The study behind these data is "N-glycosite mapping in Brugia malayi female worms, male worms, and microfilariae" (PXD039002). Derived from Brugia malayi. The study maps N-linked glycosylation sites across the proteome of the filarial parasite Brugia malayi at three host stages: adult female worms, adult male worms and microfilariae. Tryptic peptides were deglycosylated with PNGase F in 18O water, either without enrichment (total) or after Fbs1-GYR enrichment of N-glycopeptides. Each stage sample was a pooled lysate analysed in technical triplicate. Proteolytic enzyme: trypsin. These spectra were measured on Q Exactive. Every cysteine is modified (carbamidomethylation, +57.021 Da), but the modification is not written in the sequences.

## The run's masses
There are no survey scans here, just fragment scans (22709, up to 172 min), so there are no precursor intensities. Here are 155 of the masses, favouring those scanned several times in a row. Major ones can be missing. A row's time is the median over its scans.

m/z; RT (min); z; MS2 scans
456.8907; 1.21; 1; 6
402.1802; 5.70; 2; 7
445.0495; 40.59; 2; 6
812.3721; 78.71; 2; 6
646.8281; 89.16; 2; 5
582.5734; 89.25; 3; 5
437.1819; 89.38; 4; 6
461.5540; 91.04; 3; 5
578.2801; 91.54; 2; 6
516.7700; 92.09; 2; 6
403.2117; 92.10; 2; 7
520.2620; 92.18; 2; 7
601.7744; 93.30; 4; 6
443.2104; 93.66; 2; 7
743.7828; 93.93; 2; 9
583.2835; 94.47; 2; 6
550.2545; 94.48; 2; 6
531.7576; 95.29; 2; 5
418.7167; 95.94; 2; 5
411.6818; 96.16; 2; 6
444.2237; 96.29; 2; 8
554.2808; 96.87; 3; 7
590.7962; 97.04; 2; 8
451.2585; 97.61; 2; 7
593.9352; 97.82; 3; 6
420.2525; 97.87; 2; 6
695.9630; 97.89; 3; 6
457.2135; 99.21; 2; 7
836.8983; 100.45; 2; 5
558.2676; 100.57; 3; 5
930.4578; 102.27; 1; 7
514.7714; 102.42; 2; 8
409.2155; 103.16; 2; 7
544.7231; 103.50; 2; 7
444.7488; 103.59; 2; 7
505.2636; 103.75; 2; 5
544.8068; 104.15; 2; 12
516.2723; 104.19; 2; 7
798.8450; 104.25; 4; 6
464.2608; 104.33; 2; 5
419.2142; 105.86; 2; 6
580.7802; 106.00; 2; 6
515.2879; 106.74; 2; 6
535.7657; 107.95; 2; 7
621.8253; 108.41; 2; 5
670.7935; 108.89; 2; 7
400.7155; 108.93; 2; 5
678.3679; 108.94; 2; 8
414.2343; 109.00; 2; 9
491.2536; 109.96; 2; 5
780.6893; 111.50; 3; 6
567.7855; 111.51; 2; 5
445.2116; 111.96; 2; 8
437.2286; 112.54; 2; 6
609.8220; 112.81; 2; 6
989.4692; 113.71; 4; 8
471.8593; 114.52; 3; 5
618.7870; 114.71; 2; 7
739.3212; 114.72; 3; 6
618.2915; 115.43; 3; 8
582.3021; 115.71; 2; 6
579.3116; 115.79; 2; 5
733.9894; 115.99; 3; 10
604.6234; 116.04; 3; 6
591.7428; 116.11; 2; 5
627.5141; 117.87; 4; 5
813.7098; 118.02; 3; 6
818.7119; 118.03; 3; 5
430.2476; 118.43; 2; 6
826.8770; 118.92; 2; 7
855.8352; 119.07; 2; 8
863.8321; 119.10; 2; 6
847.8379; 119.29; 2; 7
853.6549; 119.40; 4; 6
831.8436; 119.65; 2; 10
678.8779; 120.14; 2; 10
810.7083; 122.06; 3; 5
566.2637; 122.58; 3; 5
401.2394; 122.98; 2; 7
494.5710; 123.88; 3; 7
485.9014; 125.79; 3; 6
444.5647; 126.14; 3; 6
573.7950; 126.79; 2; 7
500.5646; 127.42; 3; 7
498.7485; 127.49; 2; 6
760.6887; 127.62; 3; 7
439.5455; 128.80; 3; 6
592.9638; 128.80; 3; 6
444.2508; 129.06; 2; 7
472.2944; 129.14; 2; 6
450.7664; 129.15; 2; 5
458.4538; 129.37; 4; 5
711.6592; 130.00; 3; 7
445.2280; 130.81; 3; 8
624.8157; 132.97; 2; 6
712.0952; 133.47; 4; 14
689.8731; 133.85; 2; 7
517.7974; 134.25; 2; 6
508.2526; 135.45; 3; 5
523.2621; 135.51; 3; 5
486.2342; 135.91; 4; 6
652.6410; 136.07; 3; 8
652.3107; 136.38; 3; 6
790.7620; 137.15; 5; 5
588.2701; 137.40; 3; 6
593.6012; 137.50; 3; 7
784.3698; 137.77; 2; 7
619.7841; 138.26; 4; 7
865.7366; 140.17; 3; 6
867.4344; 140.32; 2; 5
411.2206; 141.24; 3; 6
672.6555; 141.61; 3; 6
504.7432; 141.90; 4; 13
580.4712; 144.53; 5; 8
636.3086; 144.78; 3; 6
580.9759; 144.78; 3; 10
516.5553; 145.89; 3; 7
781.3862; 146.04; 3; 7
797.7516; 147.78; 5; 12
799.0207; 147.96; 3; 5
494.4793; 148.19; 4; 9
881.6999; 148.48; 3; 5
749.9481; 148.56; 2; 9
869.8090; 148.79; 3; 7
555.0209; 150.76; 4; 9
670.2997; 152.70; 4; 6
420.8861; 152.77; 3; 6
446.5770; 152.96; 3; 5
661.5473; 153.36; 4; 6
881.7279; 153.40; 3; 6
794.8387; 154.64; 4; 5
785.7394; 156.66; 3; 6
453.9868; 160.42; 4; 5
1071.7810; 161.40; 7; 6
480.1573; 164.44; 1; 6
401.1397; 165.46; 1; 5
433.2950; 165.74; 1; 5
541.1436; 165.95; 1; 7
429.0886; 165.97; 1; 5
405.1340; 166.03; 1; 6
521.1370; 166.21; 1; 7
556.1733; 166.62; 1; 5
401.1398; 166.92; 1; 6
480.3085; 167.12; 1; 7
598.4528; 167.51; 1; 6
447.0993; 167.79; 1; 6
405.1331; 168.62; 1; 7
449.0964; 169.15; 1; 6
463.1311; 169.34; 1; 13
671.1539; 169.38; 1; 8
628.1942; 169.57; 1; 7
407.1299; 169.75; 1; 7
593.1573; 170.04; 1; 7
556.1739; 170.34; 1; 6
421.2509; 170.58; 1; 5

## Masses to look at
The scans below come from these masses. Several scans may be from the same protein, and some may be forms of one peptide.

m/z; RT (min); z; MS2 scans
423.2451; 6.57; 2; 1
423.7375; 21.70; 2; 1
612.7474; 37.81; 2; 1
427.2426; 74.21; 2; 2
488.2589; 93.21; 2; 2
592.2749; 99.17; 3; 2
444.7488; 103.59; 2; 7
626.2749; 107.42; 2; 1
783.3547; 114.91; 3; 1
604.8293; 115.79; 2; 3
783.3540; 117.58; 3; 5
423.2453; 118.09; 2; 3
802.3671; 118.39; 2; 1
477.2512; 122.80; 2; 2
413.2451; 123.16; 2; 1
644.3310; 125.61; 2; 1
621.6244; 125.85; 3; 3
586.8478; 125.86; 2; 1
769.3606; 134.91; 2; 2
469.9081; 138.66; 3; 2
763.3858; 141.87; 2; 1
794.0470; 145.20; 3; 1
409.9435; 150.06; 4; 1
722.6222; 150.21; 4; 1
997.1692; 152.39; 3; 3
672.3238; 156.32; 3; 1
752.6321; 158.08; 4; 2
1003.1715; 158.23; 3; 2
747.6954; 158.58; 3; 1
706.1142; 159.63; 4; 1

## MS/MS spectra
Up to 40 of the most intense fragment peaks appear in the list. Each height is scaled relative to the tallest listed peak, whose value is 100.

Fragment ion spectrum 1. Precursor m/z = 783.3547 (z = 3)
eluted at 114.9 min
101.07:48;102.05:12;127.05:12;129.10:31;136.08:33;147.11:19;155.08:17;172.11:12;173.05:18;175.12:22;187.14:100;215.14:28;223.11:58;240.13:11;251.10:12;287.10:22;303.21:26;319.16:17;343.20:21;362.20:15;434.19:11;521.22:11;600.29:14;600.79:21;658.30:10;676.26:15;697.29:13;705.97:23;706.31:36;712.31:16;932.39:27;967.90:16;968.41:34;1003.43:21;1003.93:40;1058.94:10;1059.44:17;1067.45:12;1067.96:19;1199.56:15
First choice: TIQAADGNLAGEGDDAEKASDGDK
Reliability: 90%
Not ruled out: -
Explained peaks:
101.07:48 Imm-Q;102.05:12 Imm-E;127.05:12 ?;129.10:31 y1-H2O;136.08:33 ?;147.11:19 y1;155.08:17 ?;172.11:12 ?;173.05:18 ?;175.12:22 ?;187.14:100 a2;215.14:28 b2;223.11:58 ?;240.13:11 ?;251.10:12 ?;287.10:22 int. DGN;303.21:26 ?;319.16:17 y3;343.20:21 b3;362.20:15 ?;434.19:11 y4;521.22:11 y5;600.29:14 b6;600.79:21 ?;658.30:10 ?;676.26:15 ?;697.29:13 y14++;705.97:23 ?;706.31:36 ?;712.31:16 ?;932.39:27 y19++;967.90:16 y20++;968.41:34 y20++ iso1;1003.43:21 y21++;1003.93:40 y21++ iso1;1058.94:10 y22-NH3++;1059.44:17 y22-NH3++ iso1;1067.45:12 y22++;1067.96:19 y22++ iso1;1199.56:15 ?

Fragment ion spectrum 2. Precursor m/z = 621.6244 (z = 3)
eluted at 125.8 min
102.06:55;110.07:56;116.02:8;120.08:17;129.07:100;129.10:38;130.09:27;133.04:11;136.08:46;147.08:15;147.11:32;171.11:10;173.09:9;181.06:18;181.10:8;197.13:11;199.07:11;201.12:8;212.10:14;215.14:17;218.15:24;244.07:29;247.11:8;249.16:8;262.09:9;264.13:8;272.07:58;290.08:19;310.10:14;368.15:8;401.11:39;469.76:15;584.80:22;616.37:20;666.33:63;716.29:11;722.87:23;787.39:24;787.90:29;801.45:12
First choice: ECEIYTEHANPTTVAK
Reliability: 99%
Not ruled out: -
Explained peaks:
102.06:55 a1;110.07:56 Imm-H;116.02:8 ?;120.08:17 ?;129.07:100 ?;129.10:38 y1-H2O;130.09:27 y1-NH3;133.04:11 Imm-C(cam);136.08:46 Imm-Y;147.08:15 ?;147.11:32 y1;171.11:10 int. VA;173.09:9 ?;181.06:18 ?;181.10:8 ?;197.13:11 ?;199.07:11 ?;201.12:8 y2-NH3;212.10:14 int. NP;215.14:17 ?;218.15:24 y2;244.07:29 ?;247.11:8 ?;249.16:8 ?;262.09:9 a2;264.13:8 ?;272.07:58 b2-H2O;290.08:19 b2;310.10:14 ?;368.15:8 int. TEH;401.11:39 b3-H2O;469.76:15 y9++;584.80:22 y11++;616.37:20 y6;666.33:63 y12++;716.29:11 ?;722.87:23 y13++;787.39:24 y14++;787.90:29 y14++ iso1;801.45:12 y8

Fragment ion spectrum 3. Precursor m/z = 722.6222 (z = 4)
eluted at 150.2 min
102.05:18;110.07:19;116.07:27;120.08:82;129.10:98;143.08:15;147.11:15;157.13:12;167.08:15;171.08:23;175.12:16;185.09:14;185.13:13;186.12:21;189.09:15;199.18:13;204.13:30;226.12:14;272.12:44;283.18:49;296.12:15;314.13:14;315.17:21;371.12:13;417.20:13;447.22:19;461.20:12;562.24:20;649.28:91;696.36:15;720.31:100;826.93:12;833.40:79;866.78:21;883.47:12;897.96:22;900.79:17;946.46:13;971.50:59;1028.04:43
First choice: STTPGKPITINENKPSEFIIASDNEGK
Reliability: 99%
Not ruled out: -
Explained peaks:
102.05:18 Imm-E;110.07:19 ?;116.07:27 ?;120.08:82 Imm-F;129.10:98 y1-H2O;143.08:15 ?;147.11:15 y1;157.13:12 int. IA-CO;167.08:15 int. PS-H2O;171.08:23 b2-H2O;175.12:16 ?;185.09:14 int. PS;185.13:13 int. IA;186.12:21 y2-H2O;189.09:15 b2;199.18:13 ?;204.13:30 y2;226.12:14 ?;272.12:44 b3-H2O;283.18:49 int. PGK;296.12:15 int. PSE-H2O;314.13:14 int. PSE;315.17:21 y3-H2O;371.12:13 ?;417.20:13 y8++;447.22:19 y4;461.20:12 int. PSEF;562.24:20 y5;649.28:91 y6;696.36:15 ?;720.31:100 y7;826.93:12 ?;833.40:79 y8;866.78:21 y24+++;883.47:12 ?;897.96:22 b17++;900.79:17 ?;946.46:13 ?;971.50:59 b18++;1028.04:43 b19++

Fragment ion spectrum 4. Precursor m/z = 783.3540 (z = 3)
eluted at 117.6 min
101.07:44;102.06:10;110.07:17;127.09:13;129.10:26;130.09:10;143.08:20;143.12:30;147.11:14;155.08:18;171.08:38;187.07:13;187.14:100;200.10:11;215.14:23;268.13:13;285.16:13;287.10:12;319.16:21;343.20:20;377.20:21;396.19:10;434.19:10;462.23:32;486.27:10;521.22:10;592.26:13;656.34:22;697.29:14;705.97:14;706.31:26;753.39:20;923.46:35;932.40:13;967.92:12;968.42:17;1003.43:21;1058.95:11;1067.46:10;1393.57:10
Same precursor as scan 1, but 3 min later. The peaks in common include scan 1's y3, y4, y5, y14++, y19++, y20++, y21++ and y22++.
First choice: TIQAADGNLAGEGDDAEKASDGDK
Reliability: 90%
Not ruled out: -
Explained peaks:
101.07:44 Imm-Q;102.06:10 Imm-E;110.07:17 ?;127.09:13 ?;129.10:26 y1-H2O;130.09:10 y1-NH3;143.08:20 ?;143.12:30 ?;147.11:14 y1;155.08:18 ?;171.08:38 ?;187.07:13 ?;187.14:100 a2;200.10:11 ?;215.14:23 b2;268.13:13 ?;285.16:13 int. GNL;287.10:12 int. DGN;319.16:21 y3;343.20:20 b3;377.20:21 ?;396.19:10 ?;434.19:10 y4;462.23:32 ?;486.27:10 ?;521.22:10 y5;592.26:13 y6;656.34:22 ?;697.29:14 y14++;705.97:14 ?;706.31:26 ?;753.39:20 ?;923.46:35 ?;932.40:13 y19++;967.92:12 y20++;968.42:17 y20++ iso1;1003.43:21 y21++;1058.95:11 y22-NH3++;1067.46:10 y22++;1393.57:10 y14

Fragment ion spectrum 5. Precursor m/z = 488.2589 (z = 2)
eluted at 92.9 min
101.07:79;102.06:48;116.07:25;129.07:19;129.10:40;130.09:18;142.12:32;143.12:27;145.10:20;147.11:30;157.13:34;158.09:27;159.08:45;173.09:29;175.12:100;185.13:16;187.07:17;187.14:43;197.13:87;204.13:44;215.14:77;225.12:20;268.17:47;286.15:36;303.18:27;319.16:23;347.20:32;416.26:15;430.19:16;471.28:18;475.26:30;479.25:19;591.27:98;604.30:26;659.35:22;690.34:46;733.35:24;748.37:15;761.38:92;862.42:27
First choice: LTAVGSQDGK
Reliability: 99%
Not ruled out: -
Explained peaks:
101.07:79 Imm-Q;102.06:48 ?;116.07:25 ?;129.07:19 ?;129.10:40 y1-H2O;130.09:18 y1-NH3;142.12:32 ?;143.12:27 ?;145.10:20 int. TA-CO;147.11:30 y1;157.13:34 ?;158.09:27 ?;159.08:45 ?;173.09:29 int. TA;175.12:100 ?;185.13:16 ?;187.07:17 ?;187.14:43 a2;197.13:87 b2-H2O;204.13:44 y2;215.14:77 b2;225.12:20 ?;268.17:47 b3-H2O;286.15:36 ?;303.18:27 ?;319.16:23 y3;347.20:32 ?;416.26:15 ?;430.19:16 y4-NH3;471.28:18 ?;475.26:30 ?;479.25:19 prec-H2O++;591.27:98 y6;604.30:26 ?;659.35:22 ?;690.34:46 y7;733.35:24 ?;748.37:15 ?;761.38:92 y8;862.42:27 y9

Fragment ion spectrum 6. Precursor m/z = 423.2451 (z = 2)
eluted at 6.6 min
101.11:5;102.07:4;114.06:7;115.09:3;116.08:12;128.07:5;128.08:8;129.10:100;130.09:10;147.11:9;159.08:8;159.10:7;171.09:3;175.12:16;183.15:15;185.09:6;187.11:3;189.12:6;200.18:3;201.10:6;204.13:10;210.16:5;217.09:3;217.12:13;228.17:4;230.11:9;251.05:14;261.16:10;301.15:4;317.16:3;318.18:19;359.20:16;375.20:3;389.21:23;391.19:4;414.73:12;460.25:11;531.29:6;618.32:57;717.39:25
First choice: KVSAAAGGGK
Reliability: 99%
Not ruled out: -
Explained peaks:
101.11:5 a1;102.07:4 ?;114.06:7 ?;115.09:3 ?;116.08:12 ?;128.07:5 ?;128.08:8 ?;129.10:100 y1-H2O;130.09:10 y1-NH3;147.11:9 y1;159.08:8 int. SA;159.10:7 ?;171.09:3 ?;175.12:16 ?;183.15:15 ?;185.09:6 ?;187.11:3 y2-NH3;189.12:6 ?;200.18:3 a2;201.10:6 ?;204.13:10 y2;210.16:5 b2-H2O;217.09:3 ?;217.12:13 ?;228.17:4 b2;230.11:9 int. SAA;251.05:14 ?;261.16:10 y3;301.15:4 y4-NH3;317.16:3 ?;318.18:19 y4;359.20:16 ?;375.20:3 ?;389.21:23 y5;391.19:4 ?;414.73:12 prec-NH3++;460.25:11 y6;531.29:6 y7;618.32:57 y8;717.39:25 y9

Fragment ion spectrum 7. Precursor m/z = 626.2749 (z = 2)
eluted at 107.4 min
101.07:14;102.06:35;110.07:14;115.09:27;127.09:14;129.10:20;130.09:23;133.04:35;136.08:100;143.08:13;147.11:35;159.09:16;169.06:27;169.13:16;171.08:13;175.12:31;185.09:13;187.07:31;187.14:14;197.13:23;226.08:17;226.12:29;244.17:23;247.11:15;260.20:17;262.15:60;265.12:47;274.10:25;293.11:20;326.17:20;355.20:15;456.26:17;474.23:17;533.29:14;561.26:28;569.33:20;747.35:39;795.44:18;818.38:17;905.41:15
First choice: VSCSAWSPDSR
Reliability: 99%
Not ruled out: -
Explained peaks:
101.07:14 ?;102.06:35 ?;110.07:14 ?;115.09:27 ?;127.09:14 ?;129.10:20 ?;130.09:23 ?;133.04:35 Imm-C(cam);136.08:100 ?;143.08:13 ?;147.11:35 ?;159.09:16 Imm-W;169.06:27 ?;169.13:16 ?;171.08:13 ?;175.12:31 y1;185.09:13 ?;187.07:31 ?;187.14:14 ?;197.13:23 ?;226.08:17 ?;226.12:29 ?;244.17:23 ?;247.11:15 ?;260.20:17 ?;262.15:60 y2;265.12:47 ?;274.10:25 ?;293.11:20 ?;326.17:20 ?;355.20:15 ?;456.26:17 ?;474.23:17 y4;533.29:14 ?;561.26:28 y5;569.33:20 ?;747.35:39 y6;795.44:18 ?;818.38:17 y7;905.41:15 y8

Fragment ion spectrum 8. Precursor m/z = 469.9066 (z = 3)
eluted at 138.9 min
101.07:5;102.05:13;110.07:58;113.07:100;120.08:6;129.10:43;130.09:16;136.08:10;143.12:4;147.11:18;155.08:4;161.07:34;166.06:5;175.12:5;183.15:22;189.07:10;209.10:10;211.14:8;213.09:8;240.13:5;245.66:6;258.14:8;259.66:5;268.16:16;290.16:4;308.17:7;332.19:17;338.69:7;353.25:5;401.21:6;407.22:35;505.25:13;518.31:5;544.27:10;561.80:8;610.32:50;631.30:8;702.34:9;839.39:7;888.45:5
First choice: GMPLGLHASPDGQK
Reliability: 99%
Not ruled out: -
Explained peaks:
101.07:5 Imm-Q;102.05:13 ?;110.07:58 Imm-H;113.07:100 ?;120.08:6 ?;129.10:43 y1-H2O;130.09:16 y1-NH3;136.08:10 ?;143.12:4 ?;147.11:18 y1;155.08:4 ?;161.07:34 a2;166.06:5 ?;175.12:5 ?;183.15:22 int. PL-CO;189.07:10 b2;209.10:10 int. HA;211.14:8 int. PL;213.09:8 int. PD;240.13:5 ?;245.66:6 ?;258.14:8 y2-NH3;259.66:5 ?;268.16:16 int. PLG;290.16:4 ?;308.17:7 int. GLH;332.19:17 y3;338.69:7 ?;353.25:5 ?;401.21:6 ?;407.22:35 y12+++;505.25:13 y10++;518.31:5 int. PLGLH;544.27:10 y5;561.80:8 y11++;610.32:50 y12++;631.30:8 y6;702.34:9 y7;839.39:7 y8;888.45:5 ?

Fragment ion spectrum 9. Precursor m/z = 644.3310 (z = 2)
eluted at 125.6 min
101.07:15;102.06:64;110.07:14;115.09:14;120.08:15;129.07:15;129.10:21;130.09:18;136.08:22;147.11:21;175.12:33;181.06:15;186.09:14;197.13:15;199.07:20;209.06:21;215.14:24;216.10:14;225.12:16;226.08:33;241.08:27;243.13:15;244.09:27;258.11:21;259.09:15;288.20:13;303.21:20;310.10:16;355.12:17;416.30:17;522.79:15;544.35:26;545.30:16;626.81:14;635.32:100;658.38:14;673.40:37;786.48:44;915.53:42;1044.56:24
First choice: ENEELEQIRK
Reliability: 80%
Not ruled out: ENEELEQLRK (20%)
The sequence fits with Ile and with Leu.
Explained peaks, assuming the first:
101.07:15 Imm-Q;102.06:64 a1;110.07:14 ?;115.09:14 ?;120.08:15 ?;129.07:15 ?;129.10:21 y1-H2O;130.09:18 y1-NH3;136.08:22 ?;147.11:21 y1;175.12:33 ?;181.06:15 ?;186.09:14 ?;197.13:15 ?;199.07:20 ?;209.06:21 ?;215.14:24 int. EL-CO;216.10:14 a2;225.12:16 int. EL-H2O;226.08:33 b2-H2O;241.08:27 int. EE-H2O;243.13:15 int. EL;244.09:27 b2;258.11:21 int. EQ;259.09:15 int. EE;288.20:13 ?;303.21:20 y2;310.10:16 ?;355.12:17 b3-H2O;416.30:17 y3;522.79:15 y8++;544.35:26 y4;545.30:16 ?;626.81:14 ?;635.32:100 prec-H2O++;658.38:14 ?;673.40:37 y5;786.48:44 y6;915.53:42 y7;1044.56:24 y8

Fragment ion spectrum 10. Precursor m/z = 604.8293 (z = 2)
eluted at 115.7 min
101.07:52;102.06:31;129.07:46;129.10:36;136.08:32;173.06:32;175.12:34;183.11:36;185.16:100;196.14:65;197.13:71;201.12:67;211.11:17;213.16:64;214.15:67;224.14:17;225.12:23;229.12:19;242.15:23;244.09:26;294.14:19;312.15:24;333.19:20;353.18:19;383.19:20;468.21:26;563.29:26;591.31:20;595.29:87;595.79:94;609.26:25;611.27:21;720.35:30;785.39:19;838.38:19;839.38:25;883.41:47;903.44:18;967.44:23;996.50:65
First choice: VILYEGTTGQK
Reliability: 90%
Not ruled out: -
Explained peaks:
101.07:52 Imm-Q;102.06:31 Imm-E;129.07:46 ?;129.10:36 y1-H2O;136.08:32 Imm-Y;173.06:32 ?;175.12:34 ?;183.11:36 ?;185.16:100 a2;196.14:65 ?;197.13:71 ?;201.12:67 ?;211.11:17 ?;213.16:64 b2;214.15:67 ?;224.14:17 ?;225.12:23 ?;229.12:19 ?;242.15:23 ?;244.09:26 ?;294.14:19 ?;312.15:24 ?;333.19:20 ?;353.18:19 ?;383.19:20 ?;468.21:26 ?;563.29:26 ?;591.31:20 y6;595.29:87 ?;595.79:94 ?;609.26:25 ?;611.27:21 ?;720.35:30 y7;785.39:19 ?;838.38:19 ?;839.38:25 ?;883.41:47 y8;903.44:18 ?;967.44:23 ?;996.50:65 y9

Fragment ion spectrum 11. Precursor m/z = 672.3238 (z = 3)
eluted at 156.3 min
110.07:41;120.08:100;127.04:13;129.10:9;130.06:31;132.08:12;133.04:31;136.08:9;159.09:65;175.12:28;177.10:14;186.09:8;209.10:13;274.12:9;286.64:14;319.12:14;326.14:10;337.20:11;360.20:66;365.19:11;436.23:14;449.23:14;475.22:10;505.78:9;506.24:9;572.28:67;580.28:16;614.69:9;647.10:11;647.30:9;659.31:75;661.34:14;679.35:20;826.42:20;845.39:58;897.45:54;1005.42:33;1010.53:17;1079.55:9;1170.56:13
First choice: GVAHAGSVFALCWSPDGQR
Reliability: 99%
Not ruled out: -
Explained peaks:
110.07:41 Imm-H;120.08:100 Imm-F;127.04:13 ?;129.10:9 a2;130.06:31 ?;132.08:12 ?;133.04:31 Imm-C(cam);136.08:9 ?;159.09:65 Imm-W;175.12:28 y1;177.10:14 ?;186.09:8 int. GQ;209.10:13 int. AH;274.12:9 int. LC;286.64:14 y5++;319.12:14 ?;326.14:10 ?;337.20:11 a4;360.20:66 y3;365.19:11 b4;436.23:14 b5;449.23:14 b10++;475.22:10 y4;505.78:9 b11++;506.24:9 ?;572.28:67 y5;580.28:16 b7;614.69:9 ?;647.10:11 ?;647.30:9 ?;659.31:75 y6;661.34:14 b8-H2O;679.35:20 b8;826.42:20 b9;845.39:58 y7;897.45:54 b10;1005.42:33 y8;1010.53:17 b11;1079.55:9 ?;1170.56:13 b12

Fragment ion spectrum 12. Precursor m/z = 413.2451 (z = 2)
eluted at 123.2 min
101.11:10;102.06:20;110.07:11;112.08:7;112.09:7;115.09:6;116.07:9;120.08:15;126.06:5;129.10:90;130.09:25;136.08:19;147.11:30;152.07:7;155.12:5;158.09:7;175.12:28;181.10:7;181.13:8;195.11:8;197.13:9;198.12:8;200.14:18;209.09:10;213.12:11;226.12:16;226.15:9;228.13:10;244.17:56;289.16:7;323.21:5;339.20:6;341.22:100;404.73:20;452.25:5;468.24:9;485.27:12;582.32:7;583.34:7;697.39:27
First choice: KNLEPPK
Reliability: 99%
Not ruled out: -
Explained peaks:
101.11:10 a1;102.06:20 Imm-E;110.07:11 ?;112.08:7 ?;112.09:7 ?;115.09:6 ?;116.07:9 ?;120.08:15 ?;126.06:5 ?;129.10:90 y1-H2O;130.09:25 y1-NH3;136.08:19 ?;147.11:30 y1;152.07:7 ?;155.12:5 ?;158.09:7 ?;175.12:28 ?;181.10:7 ?;181.13:8 ?;195.11:8 int. PP;197.13:9 ?;198.12:8 ?;200.14:18 int. NL-CO;209.09:10 ?;213.12:11 ?;226.12:16 b2-NH3;226.15:9 y2-H2O;228.13:10 int. NL;244.17:56 y2;289.16:7 ?;323.21:5 y3-H2O;339.20:6 b3-NH3;341.22:100 y3;404.73:20 prec-NH3++;452.25:5 y4-H2O;468.24:9 b4-NH3;485.27:12 b4;582.32:7 b5;583.34:7 y5;697.39:27 y6

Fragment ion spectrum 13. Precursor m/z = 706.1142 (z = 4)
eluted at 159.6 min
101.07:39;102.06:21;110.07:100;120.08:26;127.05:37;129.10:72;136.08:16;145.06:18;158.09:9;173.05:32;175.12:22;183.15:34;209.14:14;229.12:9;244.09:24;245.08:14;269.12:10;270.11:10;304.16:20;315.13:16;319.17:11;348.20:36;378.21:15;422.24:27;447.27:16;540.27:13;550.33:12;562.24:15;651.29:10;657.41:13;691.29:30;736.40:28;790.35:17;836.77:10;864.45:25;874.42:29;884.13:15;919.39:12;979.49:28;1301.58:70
First choice: GDAAKPPVQPIPLHVPGIDEVEEEER
Reliability: 99%
Not ruled out: -
Explained peaks:
101.07:39 Imm-Q;102.06:21 Imm-E;110.07:100 Imm-H;120.08:26 ?;127.05:37 ?;129.10:72 ?;136.08:16 ?;145.06:18 a2;158.09:9 y1-NH3;173.05:32 b2;175.12:22 y1;183.15:34 ?;209.14:14 ?;229.12:9 int. ID;244.09:24 b3;245.08:14 int. DE;269.12:10 ?;270.11:10 ?;304.16:20 y2;315.13:16 b4;319.17:11 b7++;348.20:36 int. PLH;378.21:15 ?;422.24:27 int. PPVQ;447.27:16 int. PLHV;540.27:13 b6;550.33:12 ?;562.24:15 y4;651.29:10 y11++;657.41:13 int. PIPLHV;691.29:30 y5;736.40:28 b8;790.35:17 y6;836.77:10 ?;864.45:25 b9;874.42:29 y15++;884.13:15 ?;919.39:12 y7;979.49:28 y17++;1301.58:70 y11

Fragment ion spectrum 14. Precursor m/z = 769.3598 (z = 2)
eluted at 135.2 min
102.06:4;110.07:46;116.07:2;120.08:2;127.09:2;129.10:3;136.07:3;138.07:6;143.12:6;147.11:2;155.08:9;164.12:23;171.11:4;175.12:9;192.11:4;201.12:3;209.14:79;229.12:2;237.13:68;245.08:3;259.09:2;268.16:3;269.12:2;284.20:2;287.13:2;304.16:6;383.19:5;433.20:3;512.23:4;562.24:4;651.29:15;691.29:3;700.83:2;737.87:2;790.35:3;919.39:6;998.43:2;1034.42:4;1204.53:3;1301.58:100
Compared with scan 13, the neutral mass is about 1283.72 Da lighter. The peaks in common include that scan's y1, y2, y4, y5, y6, y7, y11 and y11++.
First choice: HVPGIDEVEEEER
Reliability: 99%
Not ruled out: -
Explained peaks:
102.06:4 Imm-E;110.07:46 Imm-H;116.07:2 ?;120.08:2 ?;127.09:2 int. PG-CO;129.10:3 ?;136.07:3 ?;138.07:6 ?;143.12:6 int. GI-CO;147.11:2 ?;155.08:9 int. PG;164.12:23 ?;171.11:4 int. GI;175.12:9 y1;192.11:4 ?;201.12:3 int. ID-CO;209.14:79 a2;229.12:2 int. ID;237.13:68 b2;245.08:3 int. DE;259.09:2 int. EE;268.16:3 int. PGI;269.12:2 ?;284.20:2 ?;287.13:2 y2-NH3;304.16:6 y2;383.19:5 int. PGID;433.20:3 y3;512.23:4 int. PGIDE;562.24:4 y4;651.29:15 y11++;691.29:3 y5;700.83:2 y12++;737.87:2 ?;790.35:3 y6;919.39:6 y7;998.43:2 ?;1034.42:4 y8;1204.53:3 y10;1301.58:100 y11

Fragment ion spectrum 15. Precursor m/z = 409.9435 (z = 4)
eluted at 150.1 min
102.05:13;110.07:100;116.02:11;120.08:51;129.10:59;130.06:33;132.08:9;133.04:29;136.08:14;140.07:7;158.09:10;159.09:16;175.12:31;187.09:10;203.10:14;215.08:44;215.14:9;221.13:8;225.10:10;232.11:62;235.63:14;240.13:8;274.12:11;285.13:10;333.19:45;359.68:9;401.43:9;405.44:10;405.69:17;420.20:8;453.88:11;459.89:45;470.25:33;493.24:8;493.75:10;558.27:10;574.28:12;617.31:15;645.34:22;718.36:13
First choice: CVTEKDWTFHSAR
Reliability: 99%
Not ruled out: -
Explained peaks:
102.05:13 Imm-E;110.07:100 Imm-H;116.02:11 ?;120.08:51 Imm-F;129.10:59 ?;130.06:33 ?;132.08:9 ?;133.04:29 a1;136.08:14 ?;140.07:7 ?;158.09:10 y1-NH3;159.09:16 Imm-W;175.12:31 y1;187.09:10 ?;203.10:14 ?;215.08:44 ?;215.14:9 ?;221.13:8 ?;225.10:10 int. HS;232.11:62 a2;235.63:14 y4++;240.13:8 ?;274.12:11 ?;285.13:10 int. FH;333.19:45 y3;359.68:9 y6++;401.43:9 ?;405.44:10 prec-H2O++++;405.69:17 prec-NH3++++;420.20:8 ?;453.88:11 ?;459.89:45 y11+++;470.25:33 y4;493.24:8 ?;493.75:10 ?;558.27:10 ?;574.28:12 y9++;617.31:15 y5;645.34:22 ?;718.36:13 y6

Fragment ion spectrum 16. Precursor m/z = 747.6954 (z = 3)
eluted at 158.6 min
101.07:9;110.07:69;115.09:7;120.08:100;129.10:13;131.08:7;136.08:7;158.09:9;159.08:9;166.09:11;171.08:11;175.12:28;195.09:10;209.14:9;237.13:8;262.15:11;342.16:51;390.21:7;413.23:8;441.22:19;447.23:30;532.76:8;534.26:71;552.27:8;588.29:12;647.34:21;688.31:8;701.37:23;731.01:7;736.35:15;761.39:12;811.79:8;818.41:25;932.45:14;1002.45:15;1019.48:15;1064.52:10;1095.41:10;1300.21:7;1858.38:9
First choice: FGHVFLFDTGTSNGNLSGQSR
Reliability: 99%
Not ruled out: -
Explained peaks:
101.07:9 Imm-Q;110.07:69 Imm-H;115.09:7 ?;120.08:100 Imm-F;129.10:13 ?;131.08:7 int. TG-CO;136.08:7 ?;158.09:9 y1-NH3;159.08:9 int. TG;166.09:11 ?;171.08:11 ?;175.12:28 y1;195.09:10 int. GH;209.14:9 int. HV-CO;237.13:8 int. HV;262.15:11 y2;342.16:51 b3;390.21:7 y3;413.23:8 a4;441.22:19 b4;447.23:30 y4;532.76:8 b9++;534.26:71 y5;552.27:8 b10-H2O++;588.29:12 b5;647.34:21 y6;688.31:8 y14-H2O++;701.37:23 b6;731.01:7 ?;736.35:15 ?;761.39:12 y7;811.79:8 ?;818.41:25 y8;932.45:14 y9;1002.45:15 y10-NH3;1019.48:15 y10;1064.52:10 b9;1095.41:10 ?;1300.21:7 ?;1858.38:9 ?

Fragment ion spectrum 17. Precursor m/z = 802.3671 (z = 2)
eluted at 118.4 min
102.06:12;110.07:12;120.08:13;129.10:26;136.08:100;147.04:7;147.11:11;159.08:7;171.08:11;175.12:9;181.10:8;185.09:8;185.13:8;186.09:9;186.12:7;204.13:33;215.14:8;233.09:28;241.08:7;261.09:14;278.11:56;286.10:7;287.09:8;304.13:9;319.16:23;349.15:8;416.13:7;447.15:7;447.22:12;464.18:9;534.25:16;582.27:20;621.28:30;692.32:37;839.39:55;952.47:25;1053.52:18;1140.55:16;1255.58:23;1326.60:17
First choice: YNADSTLFASSGADGK
Reliability: 99%
Not ruled out: -
Explained peaks:
102.06:12 ?;110.07:12 ?;120.08:13 Imm-F;129.10:26 y1-H2O;136.08:100 Imm-Y;147.04:7 ?;147.11:11 y1;159.08:7 int. AS;171.08:11 ?;175.12:9 ?;181.10:8 ?;185.09:8 ?;185.13:8 ?;186.09:9 int. NA;186.12:7 y2-H2O;204.13:33 y2;215.14:8 int. TL;233.09:28 ?;241.08:7 ?;261.09:14 b2-NH3;278.11:56 b2;286.10:7 ?;287.09:8 ?;304.13:9 ?;319.16:23 y3;349.15:8 b3;416.13:7 ?;447.15:7 b4-NH3;447.22:12 y5;464.18:9 b4;534.25:16 y6;582.27:20 ?;621.28:30 y7;692.32:37 y8;839.39:55 y9;952.47:25 y10;1053.52:18 y11;1140.55:16 y12;1255.58:23 y13;1326.60:17 y14

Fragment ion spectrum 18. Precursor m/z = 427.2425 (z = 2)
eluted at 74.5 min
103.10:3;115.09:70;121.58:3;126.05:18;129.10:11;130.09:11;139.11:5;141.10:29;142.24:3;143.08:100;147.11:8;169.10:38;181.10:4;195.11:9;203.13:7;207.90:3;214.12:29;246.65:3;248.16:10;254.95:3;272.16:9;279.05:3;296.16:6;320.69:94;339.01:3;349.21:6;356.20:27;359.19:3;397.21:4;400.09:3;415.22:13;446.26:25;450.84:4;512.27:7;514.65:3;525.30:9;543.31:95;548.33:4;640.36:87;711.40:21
First choice: AAAPPPTTK
Reliability: 99%
Not ruled out: -
Explained peaks:
103.10:3 ?;115.09:70 a2;121.58:3 ?;126.05:18 ?;129.10:11 y1-H2O;130.09:11 y1-NH3;139.11:5 ?;141.10:29 int. AP-CO;142.24:3 ?;143.08:100 b2;147.11:8 y1;169.10:38 int. AP;181.10:4 ?;195.11:9 int. PP;203.13:7 ?;207.90:3 ?;214.12:29 b3;246.65:3 ?;248.16:10 y2;254.95:3 ?;272.16:9 y5++;279.05:3 ?;296.16:6 int. PPT;320.69:94 y6++;339.01:3 ?;349.21:6 y3;356.20:27 y7++;359.19:3 ?;397.21:4 int. PPTT;400.09:3 ?;415.22:13 ?;446.26:25 y4;450.84:4 ?;512.27:7 ?;514.65:3 ?;525.30:9 y5-H2O;543.31:95 y5;548.33:4 ?;640.36:87 y6;711.40:21 y7

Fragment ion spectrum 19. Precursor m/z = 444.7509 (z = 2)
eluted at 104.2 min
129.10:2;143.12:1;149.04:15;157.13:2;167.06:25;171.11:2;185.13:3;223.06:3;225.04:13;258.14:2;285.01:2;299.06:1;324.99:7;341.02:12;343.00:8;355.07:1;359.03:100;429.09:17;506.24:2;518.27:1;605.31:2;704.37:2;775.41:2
First choice: IAVVACQK
Reliability: 90%
Not ruled out: -
Explained peaks:
129.10:2 y1-H2O;143.12:1 ?;149.04:15 ?;157.13:2 a2;167.06:25 ?;171.11:2 ?;185.13:3 b2;223.06:3 ?;225.04:13 ?;258.14:2 y2-NH3;285.01:2 ?;299.06:1 ?;324.99:7 ?;341.02:12 ?;343.00:8 ?;355.07:1 ?;359.03:100 ?;429.09:17 ?;506.24:2 y4;518.27:1 ?;605.31:2 y5;704.37:2 y6;775.41:2 y7

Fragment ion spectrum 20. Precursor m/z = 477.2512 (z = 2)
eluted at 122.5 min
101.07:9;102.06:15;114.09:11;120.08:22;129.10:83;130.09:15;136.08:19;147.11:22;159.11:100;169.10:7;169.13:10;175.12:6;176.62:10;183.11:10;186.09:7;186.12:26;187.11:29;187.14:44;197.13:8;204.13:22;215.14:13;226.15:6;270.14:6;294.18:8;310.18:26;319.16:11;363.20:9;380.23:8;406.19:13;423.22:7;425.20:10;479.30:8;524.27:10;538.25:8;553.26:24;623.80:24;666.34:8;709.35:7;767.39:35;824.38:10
First choice: SVTIFSDGK
Reliability: 99%
Not ruled out: -
Explained peaks:
101.07:9 ?;102.06:15 ?;114.09:11 ?;120.08:22 Imm-F;129.10:83 y1-H2O;130.09:15 y1-NH3;136.08:19 ?;147.11:22 y1;159.11:100 a2;169.10:7 b2-H2O;169.13:10 ?;175.12:6 ?;176.62:10 ?;183.11:10 ?;186.09:7 ?;186.12:26 ?;187.11:29 b2;187.14:44 int. TI-CO;197.13:8 int. TI-H2O;204.13:22 y2;215.14:13 int. TI;226.15:6 ?;270.14:6 b3-H2O;294.18:8 ?;310.18:26 ?;319.16:11 y3;363.20:9 ?;380.23:8 ?;406.19:13 y4;423.22:7 ?;425.20:10 ?;479.30:8 ?;524.27:10 ?;538.25:8 ?;553.26:24 y5;623.80:24 ?;666.34:8 y6;709.35:7 ?;767.39:35 y7;824.38:10 ?
Apparently also in the isolation window: GKPPVENGQVDYK, 3+, precursor 477.58. Ions: b2 186.12, y2 310.18, b4 380.23, y3 425.20, b5 479.30, y4 524.27, y6 709.35

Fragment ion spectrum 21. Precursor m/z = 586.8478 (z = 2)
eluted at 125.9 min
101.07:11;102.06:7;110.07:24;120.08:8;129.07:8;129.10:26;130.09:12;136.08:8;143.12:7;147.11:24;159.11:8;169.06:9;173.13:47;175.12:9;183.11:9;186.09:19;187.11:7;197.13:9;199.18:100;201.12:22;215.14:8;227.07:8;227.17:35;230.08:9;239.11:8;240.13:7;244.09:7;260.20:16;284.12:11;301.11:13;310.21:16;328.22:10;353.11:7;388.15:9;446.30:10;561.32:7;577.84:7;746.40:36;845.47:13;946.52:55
First choice: IITVGQDSVLK
Reliability: 99%
Not ruled out: -
Explained peaks:
101.07:11 Imm-Q;102.06:7 ?;110.07:24 ?;120.08:8 ?;129.07:8 ?;129.10:26 y1-H2O;130.09:12 y1-NH3;136.08:8 ?;143.12:7 ?;147.11:24 y1;159.11:8 int. SV-CO;169.06:9 ?;173.13:47 int. TV-CO;175.12:9 ?;183.11:9 int. TV-H2O;186.09:19 int. GQ;187.11:7 int. SV;197.13:9 int. IT-H2O;199.18:100 a2;201.12:22 int. TV;215.14:8 int. IT;227.07:8 ?;227.17:35 b2;230.08:9 ?;239.11:8 ?;240.13:7 ?;244.09:7 int. QD;260.20:16 y2;284.12:11 ?;301.11:13 int. GQD;310.21:16 b3-H2O;328.22:10 b3;353.11:7 ?;388.15:9 int. GQDS;446.30:10 y4;561.32:7 y5;577.84:7 prec-H2O++;746.40:36 y7;845.47:13 y8;946.52:55 y9

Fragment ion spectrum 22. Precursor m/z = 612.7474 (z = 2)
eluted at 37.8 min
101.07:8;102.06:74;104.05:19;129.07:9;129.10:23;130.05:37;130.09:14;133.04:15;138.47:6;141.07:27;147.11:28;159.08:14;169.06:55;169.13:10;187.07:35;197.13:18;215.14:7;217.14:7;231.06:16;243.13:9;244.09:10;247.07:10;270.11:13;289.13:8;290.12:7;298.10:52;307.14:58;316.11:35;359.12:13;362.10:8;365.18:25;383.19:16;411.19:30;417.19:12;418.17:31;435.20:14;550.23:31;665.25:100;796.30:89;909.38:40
First choice: EGELMDDQCK
Reliability: 99%
Not ruled out: -
Explained peaks:
101.07:8 Imm-Q;102.06:74 a1;104.05:19 Imm-M;129.07:9 ?;129.10:23 y1-H2O;130.05:37 ?;130.09:14 y1-NH3;133.04:15 Imm-C(cam);138.47:6 ?;141.07:27 ?;147.11:28 y1;159.08:14 a2;169.06:55 b2-H2O;169.13:10 ?;187.07:35 b2;197.13:18 ?;215.14:7 int. EL-CO;217.14:7 ?;231.06:16 int. DD;243.13:9 int. EL;244.09:10 int. DQ;247.07:10 int. MD;270.11:13 ?;289.13:8 y2-H2O;290.12:7 y2-NH3;298.10:52 b3-H2O;307.14:58 y2;316.11:35 b3;359.12:13 int. DDQ;362.10:8 int. MDD;365.18:25 ?;383.19:16 ?;411.19:30 b4-H2O;417.19:12 y3-H2O;418.17:31 y3-NH3;435.20:14 y3;550.23:31 y4;665.25:100 y5;796.30:89 y6;909.38:40 y7

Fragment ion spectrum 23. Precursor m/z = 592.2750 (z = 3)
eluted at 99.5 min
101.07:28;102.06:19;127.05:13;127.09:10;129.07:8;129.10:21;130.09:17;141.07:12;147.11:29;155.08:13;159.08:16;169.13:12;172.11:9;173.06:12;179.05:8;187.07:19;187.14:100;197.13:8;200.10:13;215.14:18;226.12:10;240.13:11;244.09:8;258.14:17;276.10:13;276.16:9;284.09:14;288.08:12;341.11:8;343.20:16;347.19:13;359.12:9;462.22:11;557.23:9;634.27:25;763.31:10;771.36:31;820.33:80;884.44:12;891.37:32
Relative to scan 4, the neutral mass is about 573.24 Da lighter. The peaks in common include scan 4's b2, b3 and y1. Moved by the same mass: scan 4's y14 to 820.33 (y8 here).
First choice: TIQAADGNLAGEGDDAEK
Reliability: 99%
Not ruled out: -
Explained peaks:
101.07:28 Imm-Q;102.06:19 Imm-E;127.05:13 ?;127.09:10 ?;129.07:8 int. AG;129.10:21 y1-H2O;130.09:17 y1-NH3;141.07:12 ?;147.11:29 y1;155.08:13 ?;159.08:16 int. AD-CO;169.13:12 ?;172.11:9 int. QA-CO;173.06:12 int. DG;179.05:8 ?;187.07:19 int. AD;187.14:100 a2;197.13:8 b2-H2O;200.10:13 int. QA;215.14:18 b2;226.12:10 ?;240.13:11 ?;244.09:8 int. ADG;258.14:17 y2-H2O;276.10:13 ?;276.16:9 y2;284.09:14 ?;288.08:12 int. GDD;341.11:8 ?;343.20:16 b3;347.19:13 y3;359.12:9 int. GEGD;462.22:11 y4;557.23:9 ?;634.27:25 y6;763.31:10 y7;771.36:31 b8;820.33:80 y8;884.44:12 b9;891.37:32 y9

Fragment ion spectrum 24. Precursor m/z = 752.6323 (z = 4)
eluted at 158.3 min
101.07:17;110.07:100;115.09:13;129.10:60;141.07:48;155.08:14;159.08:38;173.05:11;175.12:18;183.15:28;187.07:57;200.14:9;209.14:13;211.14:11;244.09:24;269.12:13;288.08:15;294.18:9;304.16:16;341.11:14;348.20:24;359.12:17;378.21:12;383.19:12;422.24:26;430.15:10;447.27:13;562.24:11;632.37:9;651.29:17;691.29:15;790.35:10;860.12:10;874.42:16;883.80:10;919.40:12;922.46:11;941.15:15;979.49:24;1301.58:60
Relative to scan 13, the neutral mass is about 186.07 Da heavier. Shared peaks include scan 13's y4, y5, y6, y7, y11, y11++, y15++ and y17++. Moved by the same mass: that scan's b2 to 359.12 (b4 here), b3 to 430.15 (b5 here), b8 to 922.46 (b10 here).
First choice: ADGDAAKPPVQPIPLHVPGIDEVEEEER
Reliability: 99%
Not ruled out: -
Explained peaks:
101.07:17 Imm-Q;110.07:100 Imm-H;115.09:13 ?;129.10:60 ?;141.07:48 ?;155.08:14 int. PG;159.08:38 a2;173.05:11 int. DG;175.12:18 y1;183.15:28 int. PI-CO;187.07:57 b2;200.14:9 int. AK;209.14:13 ?;211.14:11 int. PI;244.09:24 b3;269.12:13 ?;288.08:15 int. DGD;294.18:9 int. PPV;304.16:16 y2;341.11:14 b4-H2O;348.20:24 int. PLH;359.12:17 b4;378.21:12 ?;383.19:12 int. PGID;422.24:26 int. PPVQ;430.15:10 b5;447.27:13 int. PLHV;562.24:11 y4;632.37:9 int. PPVQPI;651.29:17 y11++;691.29:15 y5;790.35:10 y6;860.12:10 y23+++;874.42:16 y15++;883.80:10 y24+++;919.40:12 y7;922.46:11 b10;941.15:15 y26+++;979.49:24 y17++;1301.58:60 y11

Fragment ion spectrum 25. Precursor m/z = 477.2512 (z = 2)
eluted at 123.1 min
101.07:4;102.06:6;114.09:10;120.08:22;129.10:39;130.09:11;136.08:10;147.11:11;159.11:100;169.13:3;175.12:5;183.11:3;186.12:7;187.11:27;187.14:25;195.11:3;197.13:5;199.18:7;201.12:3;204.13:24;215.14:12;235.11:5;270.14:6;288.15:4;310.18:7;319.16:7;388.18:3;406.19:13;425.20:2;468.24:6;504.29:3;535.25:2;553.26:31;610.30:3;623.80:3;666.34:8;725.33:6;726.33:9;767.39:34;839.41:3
Same precursor as scan 20. Shared peaks include that scan's b2, y1, y2, y3, y4, y5, y6 and y7.
First choice: SVTIFSDGK
Reliability: 99%
Not ruled out: -
Explained peaks:
101.07:4 ?;102.06:6 ?;114.09:10 ?;120.08:22 Imm-F;129.10:39 y1-H2O;130.09:11 y1-NH3;136.08:10 ?;147.11:11 y1;159.11:100 a2;169.13:3 ?;175.12:5 ?;183.11:3 int. VT-H2O;186.12:7 y2-H2O;187.11:27 b2;187.14:25 int. TI-CO;195.11:3 ?;197.13:5 int. TI-H2O;199.18:7 ?;201.12:3 int. VT;204.13:24 y2;215.14:12 int. TI;235.11:5 int. FS;270.14:6 b3-H2O;288.15:4 b3;310.18:7 ?;319.16:7 y3;388.18:3 y4-H2O;406.19:13 y4;425.20:2 ?;468.24:6 prec-H2O++;504.29:3 ?;535.25:2 y5-H2O;553.26:31 y5;610.30:3 ?;623.80:3 ?;666.34:8 y6;725.33:6 ?;726.33:9 ?;767.39:34 y7;839.41:3 ?

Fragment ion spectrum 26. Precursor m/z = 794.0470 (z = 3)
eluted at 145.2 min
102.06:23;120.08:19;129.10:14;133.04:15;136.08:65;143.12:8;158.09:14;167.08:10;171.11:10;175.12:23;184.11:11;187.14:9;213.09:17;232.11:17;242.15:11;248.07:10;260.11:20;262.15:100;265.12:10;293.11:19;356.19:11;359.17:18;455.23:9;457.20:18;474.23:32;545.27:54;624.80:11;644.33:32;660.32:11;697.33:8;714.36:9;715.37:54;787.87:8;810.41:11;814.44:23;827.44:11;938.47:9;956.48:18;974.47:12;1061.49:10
First choice: QMVLQNIEYEASCVAVAPDSR
Reliability: 99%
Not ruled out: -
Explained peaks:
102.06:23 Imm-E;120.08:19 ?;129.10:14 ?;133.04:15 Imm-C(cam);136.08:65 Imm-Y;143.12:8 int. VA-CO;158.09:14 y1-NH3;167.08:10 ?;171.11:10 int. VA;175.12:23 y1;184.11:11 ?;187.14:9 ?;213.09:17 int. PD;232.11:17 a2;242.15:11 int. LQ;248.07:10 int. SC;260.11:20 b2;262.15:100 y2;265.12:10 int. EY-CO;293.11:19 int. EY;356.19:11 int. LQN;359.17:18 b3;455.23:9 b4-NH3;457.20:18 y4-NH3;474.23:32 y4;545.27:54 y5;624.80:11 ?;644.33:32 y6;660.32:11 ?;697.33:8 b6-NH3;714.36:9 b6;715.37:54 y7;787.87:8 ?;810.41:11 b7-NH3;814.44:23 y8;827.44:11 b7;938.47:9 b8-H2O;956.48:18 b8;974.47:12 y9;1061.49:10 y10

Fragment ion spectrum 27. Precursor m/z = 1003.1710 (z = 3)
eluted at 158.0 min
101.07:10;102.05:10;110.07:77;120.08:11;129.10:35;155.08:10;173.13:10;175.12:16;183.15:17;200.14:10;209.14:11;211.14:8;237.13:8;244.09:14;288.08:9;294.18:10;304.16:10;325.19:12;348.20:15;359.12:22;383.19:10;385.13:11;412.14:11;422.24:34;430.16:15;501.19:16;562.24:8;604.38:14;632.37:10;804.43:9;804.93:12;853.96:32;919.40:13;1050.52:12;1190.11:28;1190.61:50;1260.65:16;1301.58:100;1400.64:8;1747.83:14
The same neutral mass as scan 24, at another charge and at about the same time. The peaks in common include that scan's b3, b4, b5, y1, y2, y4, y7 and y11.
First choice: ADGDAAKPPVQPIPLHVPGIDEVEEEER
Reliability: 90%
Not ruled out: -
Explained peaks:
101.07:10 Imm-Q;102.05:10 Imm-E;110.07:77 Imm-H;120.08:11 ?;129.10:35 ?;155.08:10 int. PG;173.13:10 ?;175.12:16 y1;183.15:17 int. PI-CO;200.14:10 int. AK;209.14:11 int. HV-CO;211.14:8 int. PI;237.13:8 int. HV;244.09:14 b3;288.08:9 int. DGD;294.18:10 int. PPV;304.16:10 y2;325.19:12 int. PVQ;348.20:15 int. PLH;359.12:22 b4;383.19:10 int. PGID;385.13:11 ?;412.14:11 b5-H2O;422.24:34 int. PPVQ;430.16:15 b5;501.19:16 b6;562.24:8 y4;604.38:14 ?;632.37:10 int. PPVQPI;804.43:9 b16++;804.93:12 b16++ iso1;853.96:32 b17++;919.40:13 y7;1050.52:12 b11;1190.11:28 y21++;1190.61:50 y21++ iso1;1260.65:16 b13;1301.58:100 y11;1400.64:8 y12;1747.83:14 y15

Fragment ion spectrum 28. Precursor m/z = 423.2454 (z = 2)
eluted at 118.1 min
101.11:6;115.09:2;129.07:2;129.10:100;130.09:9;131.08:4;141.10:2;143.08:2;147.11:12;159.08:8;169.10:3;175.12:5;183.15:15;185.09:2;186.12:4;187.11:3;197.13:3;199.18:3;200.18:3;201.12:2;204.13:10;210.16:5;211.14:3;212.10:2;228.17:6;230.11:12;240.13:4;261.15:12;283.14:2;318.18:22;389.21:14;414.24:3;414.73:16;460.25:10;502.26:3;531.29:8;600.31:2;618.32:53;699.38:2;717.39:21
Same precursor as scan 6, but 112 min later. The peaks in common include scan 6's y2, y3, y4, y5, y6, y7, y8 and y9.
First choice: KVSAAAGGGK
Reliability: 99%
Not ruled out: -
Explained peaks:
101.11:6 a1;115.09:2 int. AA-CO;129.07:2 int. AG;129.10:100 y1-H2O;130.09:9 y1-NH3;131.08:4 int. SA-CO;141.10:2 ?;143.08:2 int. AA;147.11:12 y1;159.08:8 int. SA;169.10:3 ?;175.12:5 ?;183.15:15 ?;185.09:2 ?;186.12:4 y2-H2O;187.11:3 y2-NH3;197.13:3 ?;199.18:3 ?;200.18:3 a2;201.12:2 ?;204.13:10 y2;210.16:5 b2-H2O;211.14:3 b2-NH3;212.10:2 int. SAA-H2O;228.17:6 b2;230.11:12 int. SAA;240.13:4 ?;261.15:12 y3;283.14:2 ?;318.18:22 y4;389.21:14 y5;414.24:3 prec-H2O++;414.73:16 prec-NH3++;460.25:10 y6;502.26:3 ?;531.29:8 y7;600.31:2 y8-H2O;618.32:53 y8;699.38:2 b9;717.39:21 y9

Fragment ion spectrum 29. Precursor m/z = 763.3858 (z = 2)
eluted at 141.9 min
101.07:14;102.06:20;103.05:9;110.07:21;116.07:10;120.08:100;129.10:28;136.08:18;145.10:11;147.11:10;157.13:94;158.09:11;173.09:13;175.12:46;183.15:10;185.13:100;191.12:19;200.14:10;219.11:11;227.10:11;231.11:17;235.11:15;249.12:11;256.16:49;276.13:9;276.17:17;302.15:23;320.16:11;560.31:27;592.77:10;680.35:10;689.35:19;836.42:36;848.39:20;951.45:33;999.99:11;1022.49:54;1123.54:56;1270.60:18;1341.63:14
First choice: ALAFTADFEGNITR
Reliability: 99%
Not ruled out: -
Explained peaks:
101.07:14 ?;102.06:20 Imm-E;103.05:9 ?;110.07:21 ?;116.07:10 ?;120.08:100 Imm-F;129.10:28 ?;136.08:18 ?;145.10:11 int. TA-CO;147.11:10 ?;157.13:94 a2;158.09:11 y1-NH3;173.09:13 int. TA;175.12:46 y1;183.15:10 ?;185.13:100 b2;191.12:19 int. AF-CO;200.14:10 ?;219.11:11 int. AF;227.10:11 ?;231.11:17 int. FT-H2O;235.11:15 ?;249.12:11 int. FT;256.16:49 b3;276.13:9 ?;276.17:17 y2;302.15:23 int. AFT-H2O;320.16:11 int. AFT;560.31:27 y5;592.77:10 ?;680.35:10 ?;689.35:19 y6;836.42:36 y7;848.39:20 ?;951.45:33 y8;999.99:11 ?;1022.49:54 y9;1123.54:56 y10;1270.60:18 y11;1341.63:14 y12

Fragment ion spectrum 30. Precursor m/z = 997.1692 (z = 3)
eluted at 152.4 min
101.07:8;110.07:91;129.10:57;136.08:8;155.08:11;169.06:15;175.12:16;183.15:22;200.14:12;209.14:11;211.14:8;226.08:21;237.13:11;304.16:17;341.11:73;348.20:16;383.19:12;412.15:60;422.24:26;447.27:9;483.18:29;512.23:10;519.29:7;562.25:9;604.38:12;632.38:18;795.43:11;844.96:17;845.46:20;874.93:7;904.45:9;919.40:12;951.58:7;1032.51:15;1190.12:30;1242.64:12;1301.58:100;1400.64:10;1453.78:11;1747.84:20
Compared with scan 27, the neutral mass is about 18.01 Da lighter. The peaks in common include that scan's y1, y2, y4, y7, y11, y15 and y21++. Shifted by that mass: scan 27's b3 to 226.08, b4 to 341.11, b5 to 412.15, b6 to 483.18, b11 to 1032.51.
First choice: AD(-18.01)GDAAKPPVQPIPLHVPGIDEVEEEER
Reliability: 85%
Not ruled out: other (15%)
Explained peaks:
101.07:8 Imm-Q;110.07:91 Imm-H;129.10:57 ?;136.08:8 ?;155.08:11 int. PG;169.06:15 b2;175.12:16 y1;183.15:22 int. PI-CO;200.14:12 int. AK;209.14:11 int. HV-CO;211.14:8 int. PI;226.08:21 b3;237.13:11 int. HV;304.16:17 y2;341.11:73 b4;348.20:16 int. PLH;383.19:12 int. PGID;412.15:60 b5;422.24:26 int. PPVQ;447.27:9 int. PLHV;483.18:29 b6;512.23:10 int. PGIDE;519.29:7 int. PPVQP;562.25:9 y4;604.38:12 ?;632.38:18 int. PPVQPI;795.43:11 b16++;844.96:17 b17++;845.46:20 b17++ iso1;874.93:7 ?;904.45:9 b10;919.40:12 y7;951.58:7 ?;1032.51:15 b11;1190.12:30 y21++;1242.64:12 b13;1301.58:100 y11;1400.64:10 ?;1453.78:11 ?;1747.84:20 y15

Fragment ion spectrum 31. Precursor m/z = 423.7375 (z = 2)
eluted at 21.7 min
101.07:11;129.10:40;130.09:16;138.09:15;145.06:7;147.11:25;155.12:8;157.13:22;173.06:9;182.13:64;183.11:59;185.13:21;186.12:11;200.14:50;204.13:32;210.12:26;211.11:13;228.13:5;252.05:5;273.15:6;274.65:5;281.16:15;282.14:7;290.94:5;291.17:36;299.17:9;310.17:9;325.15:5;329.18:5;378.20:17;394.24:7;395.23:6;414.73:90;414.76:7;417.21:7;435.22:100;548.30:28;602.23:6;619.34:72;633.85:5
First choice: QVALGSSGK
Reliability: 99%
Not ruled out: -
Explained peaks:
101.07:11 a1;129.10:40 y1-H2O;130.09:16 y1-NH3;138.09:15 ?;145.06:7 int. GS;147.11:25 y1;155.12:8 ?;157.13:22 int. AL-CO;173.06:9 ?;182.13:64 ?;183.11:59 ?;185.13:21 int. AL;186.12:11 y2-H2O;200.14:50 a2;204.13:32 y2;210.12:26 b2-H2O;211.11:13 b2-NH3;228.13:5 b2;252.05:5 ?;273.15:6 y3-H2O;274.65:5 y6++;281.16:15 b3-H2O;282.14:7 b3-NH3;290.94:5 ?;291.17:36 y3;299.17:9 b3;310.17:9 y7++;325.15:5 ?;329.18:5 int. ALGS;378.20:17 y4;394.24:7 b4-H2O;395.23:6 b4-NH3;414.73:90 prec-H2O++;414.76:7 ?;417.21:7 y5-H2O;435.22:100 y5;548.30:28 y6;602.23:6 ?;619.34:72 y7;633.85:5 ?

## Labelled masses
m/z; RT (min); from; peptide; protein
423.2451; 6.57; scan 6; KVSAAAGGGK; bma-tnt-2.1
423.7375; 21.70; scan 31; QVALGSSGK; Actin-interacting protein 1 (A0A0K0IYL8)
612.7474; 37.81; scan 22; EGELMDDQCK; Actin-interacting protein 1 (A0A0K0IYL8)
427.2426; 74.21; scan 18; AAAPPPTTK; bma-tnt-2.1
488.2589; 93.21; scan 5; LTAVGSQDGK; Actin-interacting protein 1 (A0A0K0IYL8)
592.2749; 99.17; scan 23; TIQAADGNLAGEGDDAEK; bma-tnt-2.1
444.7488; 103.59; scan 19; IAVVACQK; Actin-interacting protein 1 (A0A0K0IYL8)
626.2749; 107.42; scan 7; VSCSAWSPDSR; Actin-interacting protein 1 (A0A0K0IYL8)
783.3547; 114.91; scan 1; TIQAADGNLAGEGDDAEKASDGDK; bma-tnt-2.1
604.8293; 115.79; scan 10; VILYEGTTGQK; Actin-interacting protein 1 (A0A0K0IYL8)
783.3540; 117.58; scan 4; TIQAADGNLAGEGDDAEKASDGDK; bma-tnt-2.1
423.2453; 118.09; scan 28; KVSAAAGGGK; bma-tnt-2.1
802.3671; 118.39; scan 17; YNADSTLFASSGADGK; Actin-interacting protein 1 (A0A0K0IYL8)
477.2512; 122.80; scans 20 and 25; SVTIFSDGK; Actin-interacting protein 1 (A0A0K0IYL8)
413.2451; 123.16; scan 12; KNLEPPK; bma-tnt-2.1
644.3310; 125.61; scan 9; ENEELEQIRK (I or L uncertain); bma-tnt-2.1
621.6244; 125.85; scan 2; ECEIYTEHANPTTVAK; Actin-interacting protein 1 (A0A0K0IYL8)
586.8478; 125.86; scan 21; IITVGQDSVLK; Actin-interacting protein 1 (A0A0K0IYL8)
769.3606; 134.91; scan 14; HVPGIDEVEEEER; bma-tnt-2.1
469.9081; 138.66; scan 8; GMPLGLHASPDGQK; Actin-interacting protein 1 (A0A0K0IYL8)
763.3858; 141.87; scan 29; ALAFTADFEGNITR; Actin-interacting protein 1 (A0A0K0IYL8)
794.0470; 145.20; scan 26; QMVLQNIEYEASCVAVAPDSR; Actin-interacting protein 1 (A0A0K0IYL8)
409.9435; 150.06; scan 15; CVTEKDWTFHSAR; Actin-interacting protein 1 (A0A0K0IYL8)
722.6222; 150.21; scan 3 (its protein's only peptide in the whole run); STTPGKPITINENKPSEFIIASDNEGK; PDZ domain containing protein (A0A4E9FRD1) (rests on one peptide)
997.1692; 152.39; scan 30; AD(-18.01)GDAAKPPVQPIPLHVPGIDEVEEEER; bma-tnt-2.1
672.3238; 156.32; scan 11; GVAHAGSVFALCWSPDGQR; Actin-interacting protein 1 (A0A0K0IYL8)
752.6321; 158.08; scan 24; ADGDAAKPPVQPIPLHVPGIDEVEEEER; bma-tnt-2.1
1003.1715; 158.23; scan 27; ADGDAAKPPVQPIPLHVPGIDEVEEEER; bma-tnt-2.1
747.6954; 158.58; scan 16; FGHVFLFDTGTSNGNLSGQSR; Actin-interacting protein 1 (A0A0K0IYL8)
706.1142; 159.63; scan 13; GDAAKPPVQPIPLHVPGIDEVEEEER; bma-tnt-2.1

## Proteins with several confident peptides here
- Scans 1, 4, 6, 9, 12, 13, 14, 18, 23, 24, 27, 28 and 30: 9 peptides of Bm4284, isoform b (bma-tnt-2.1, A0A0H5S7W2). These scans cover residues 347-362, 369-420 and 424-442 of its 448 residues.
- Scans 2, 5, 7, 8, 10, 11, 15, 16, 17, 19, 20, 21, 22, 25, 26, 29 and 31: 16 peptides of Actin-interacting protein 1 (Bm13695, A0A0K0IYL8). These scans cover residues 22-35, 54-69, 131-151, 201-256, 340-353, 418-474, 529-552 and 598-608 of its 614 residues.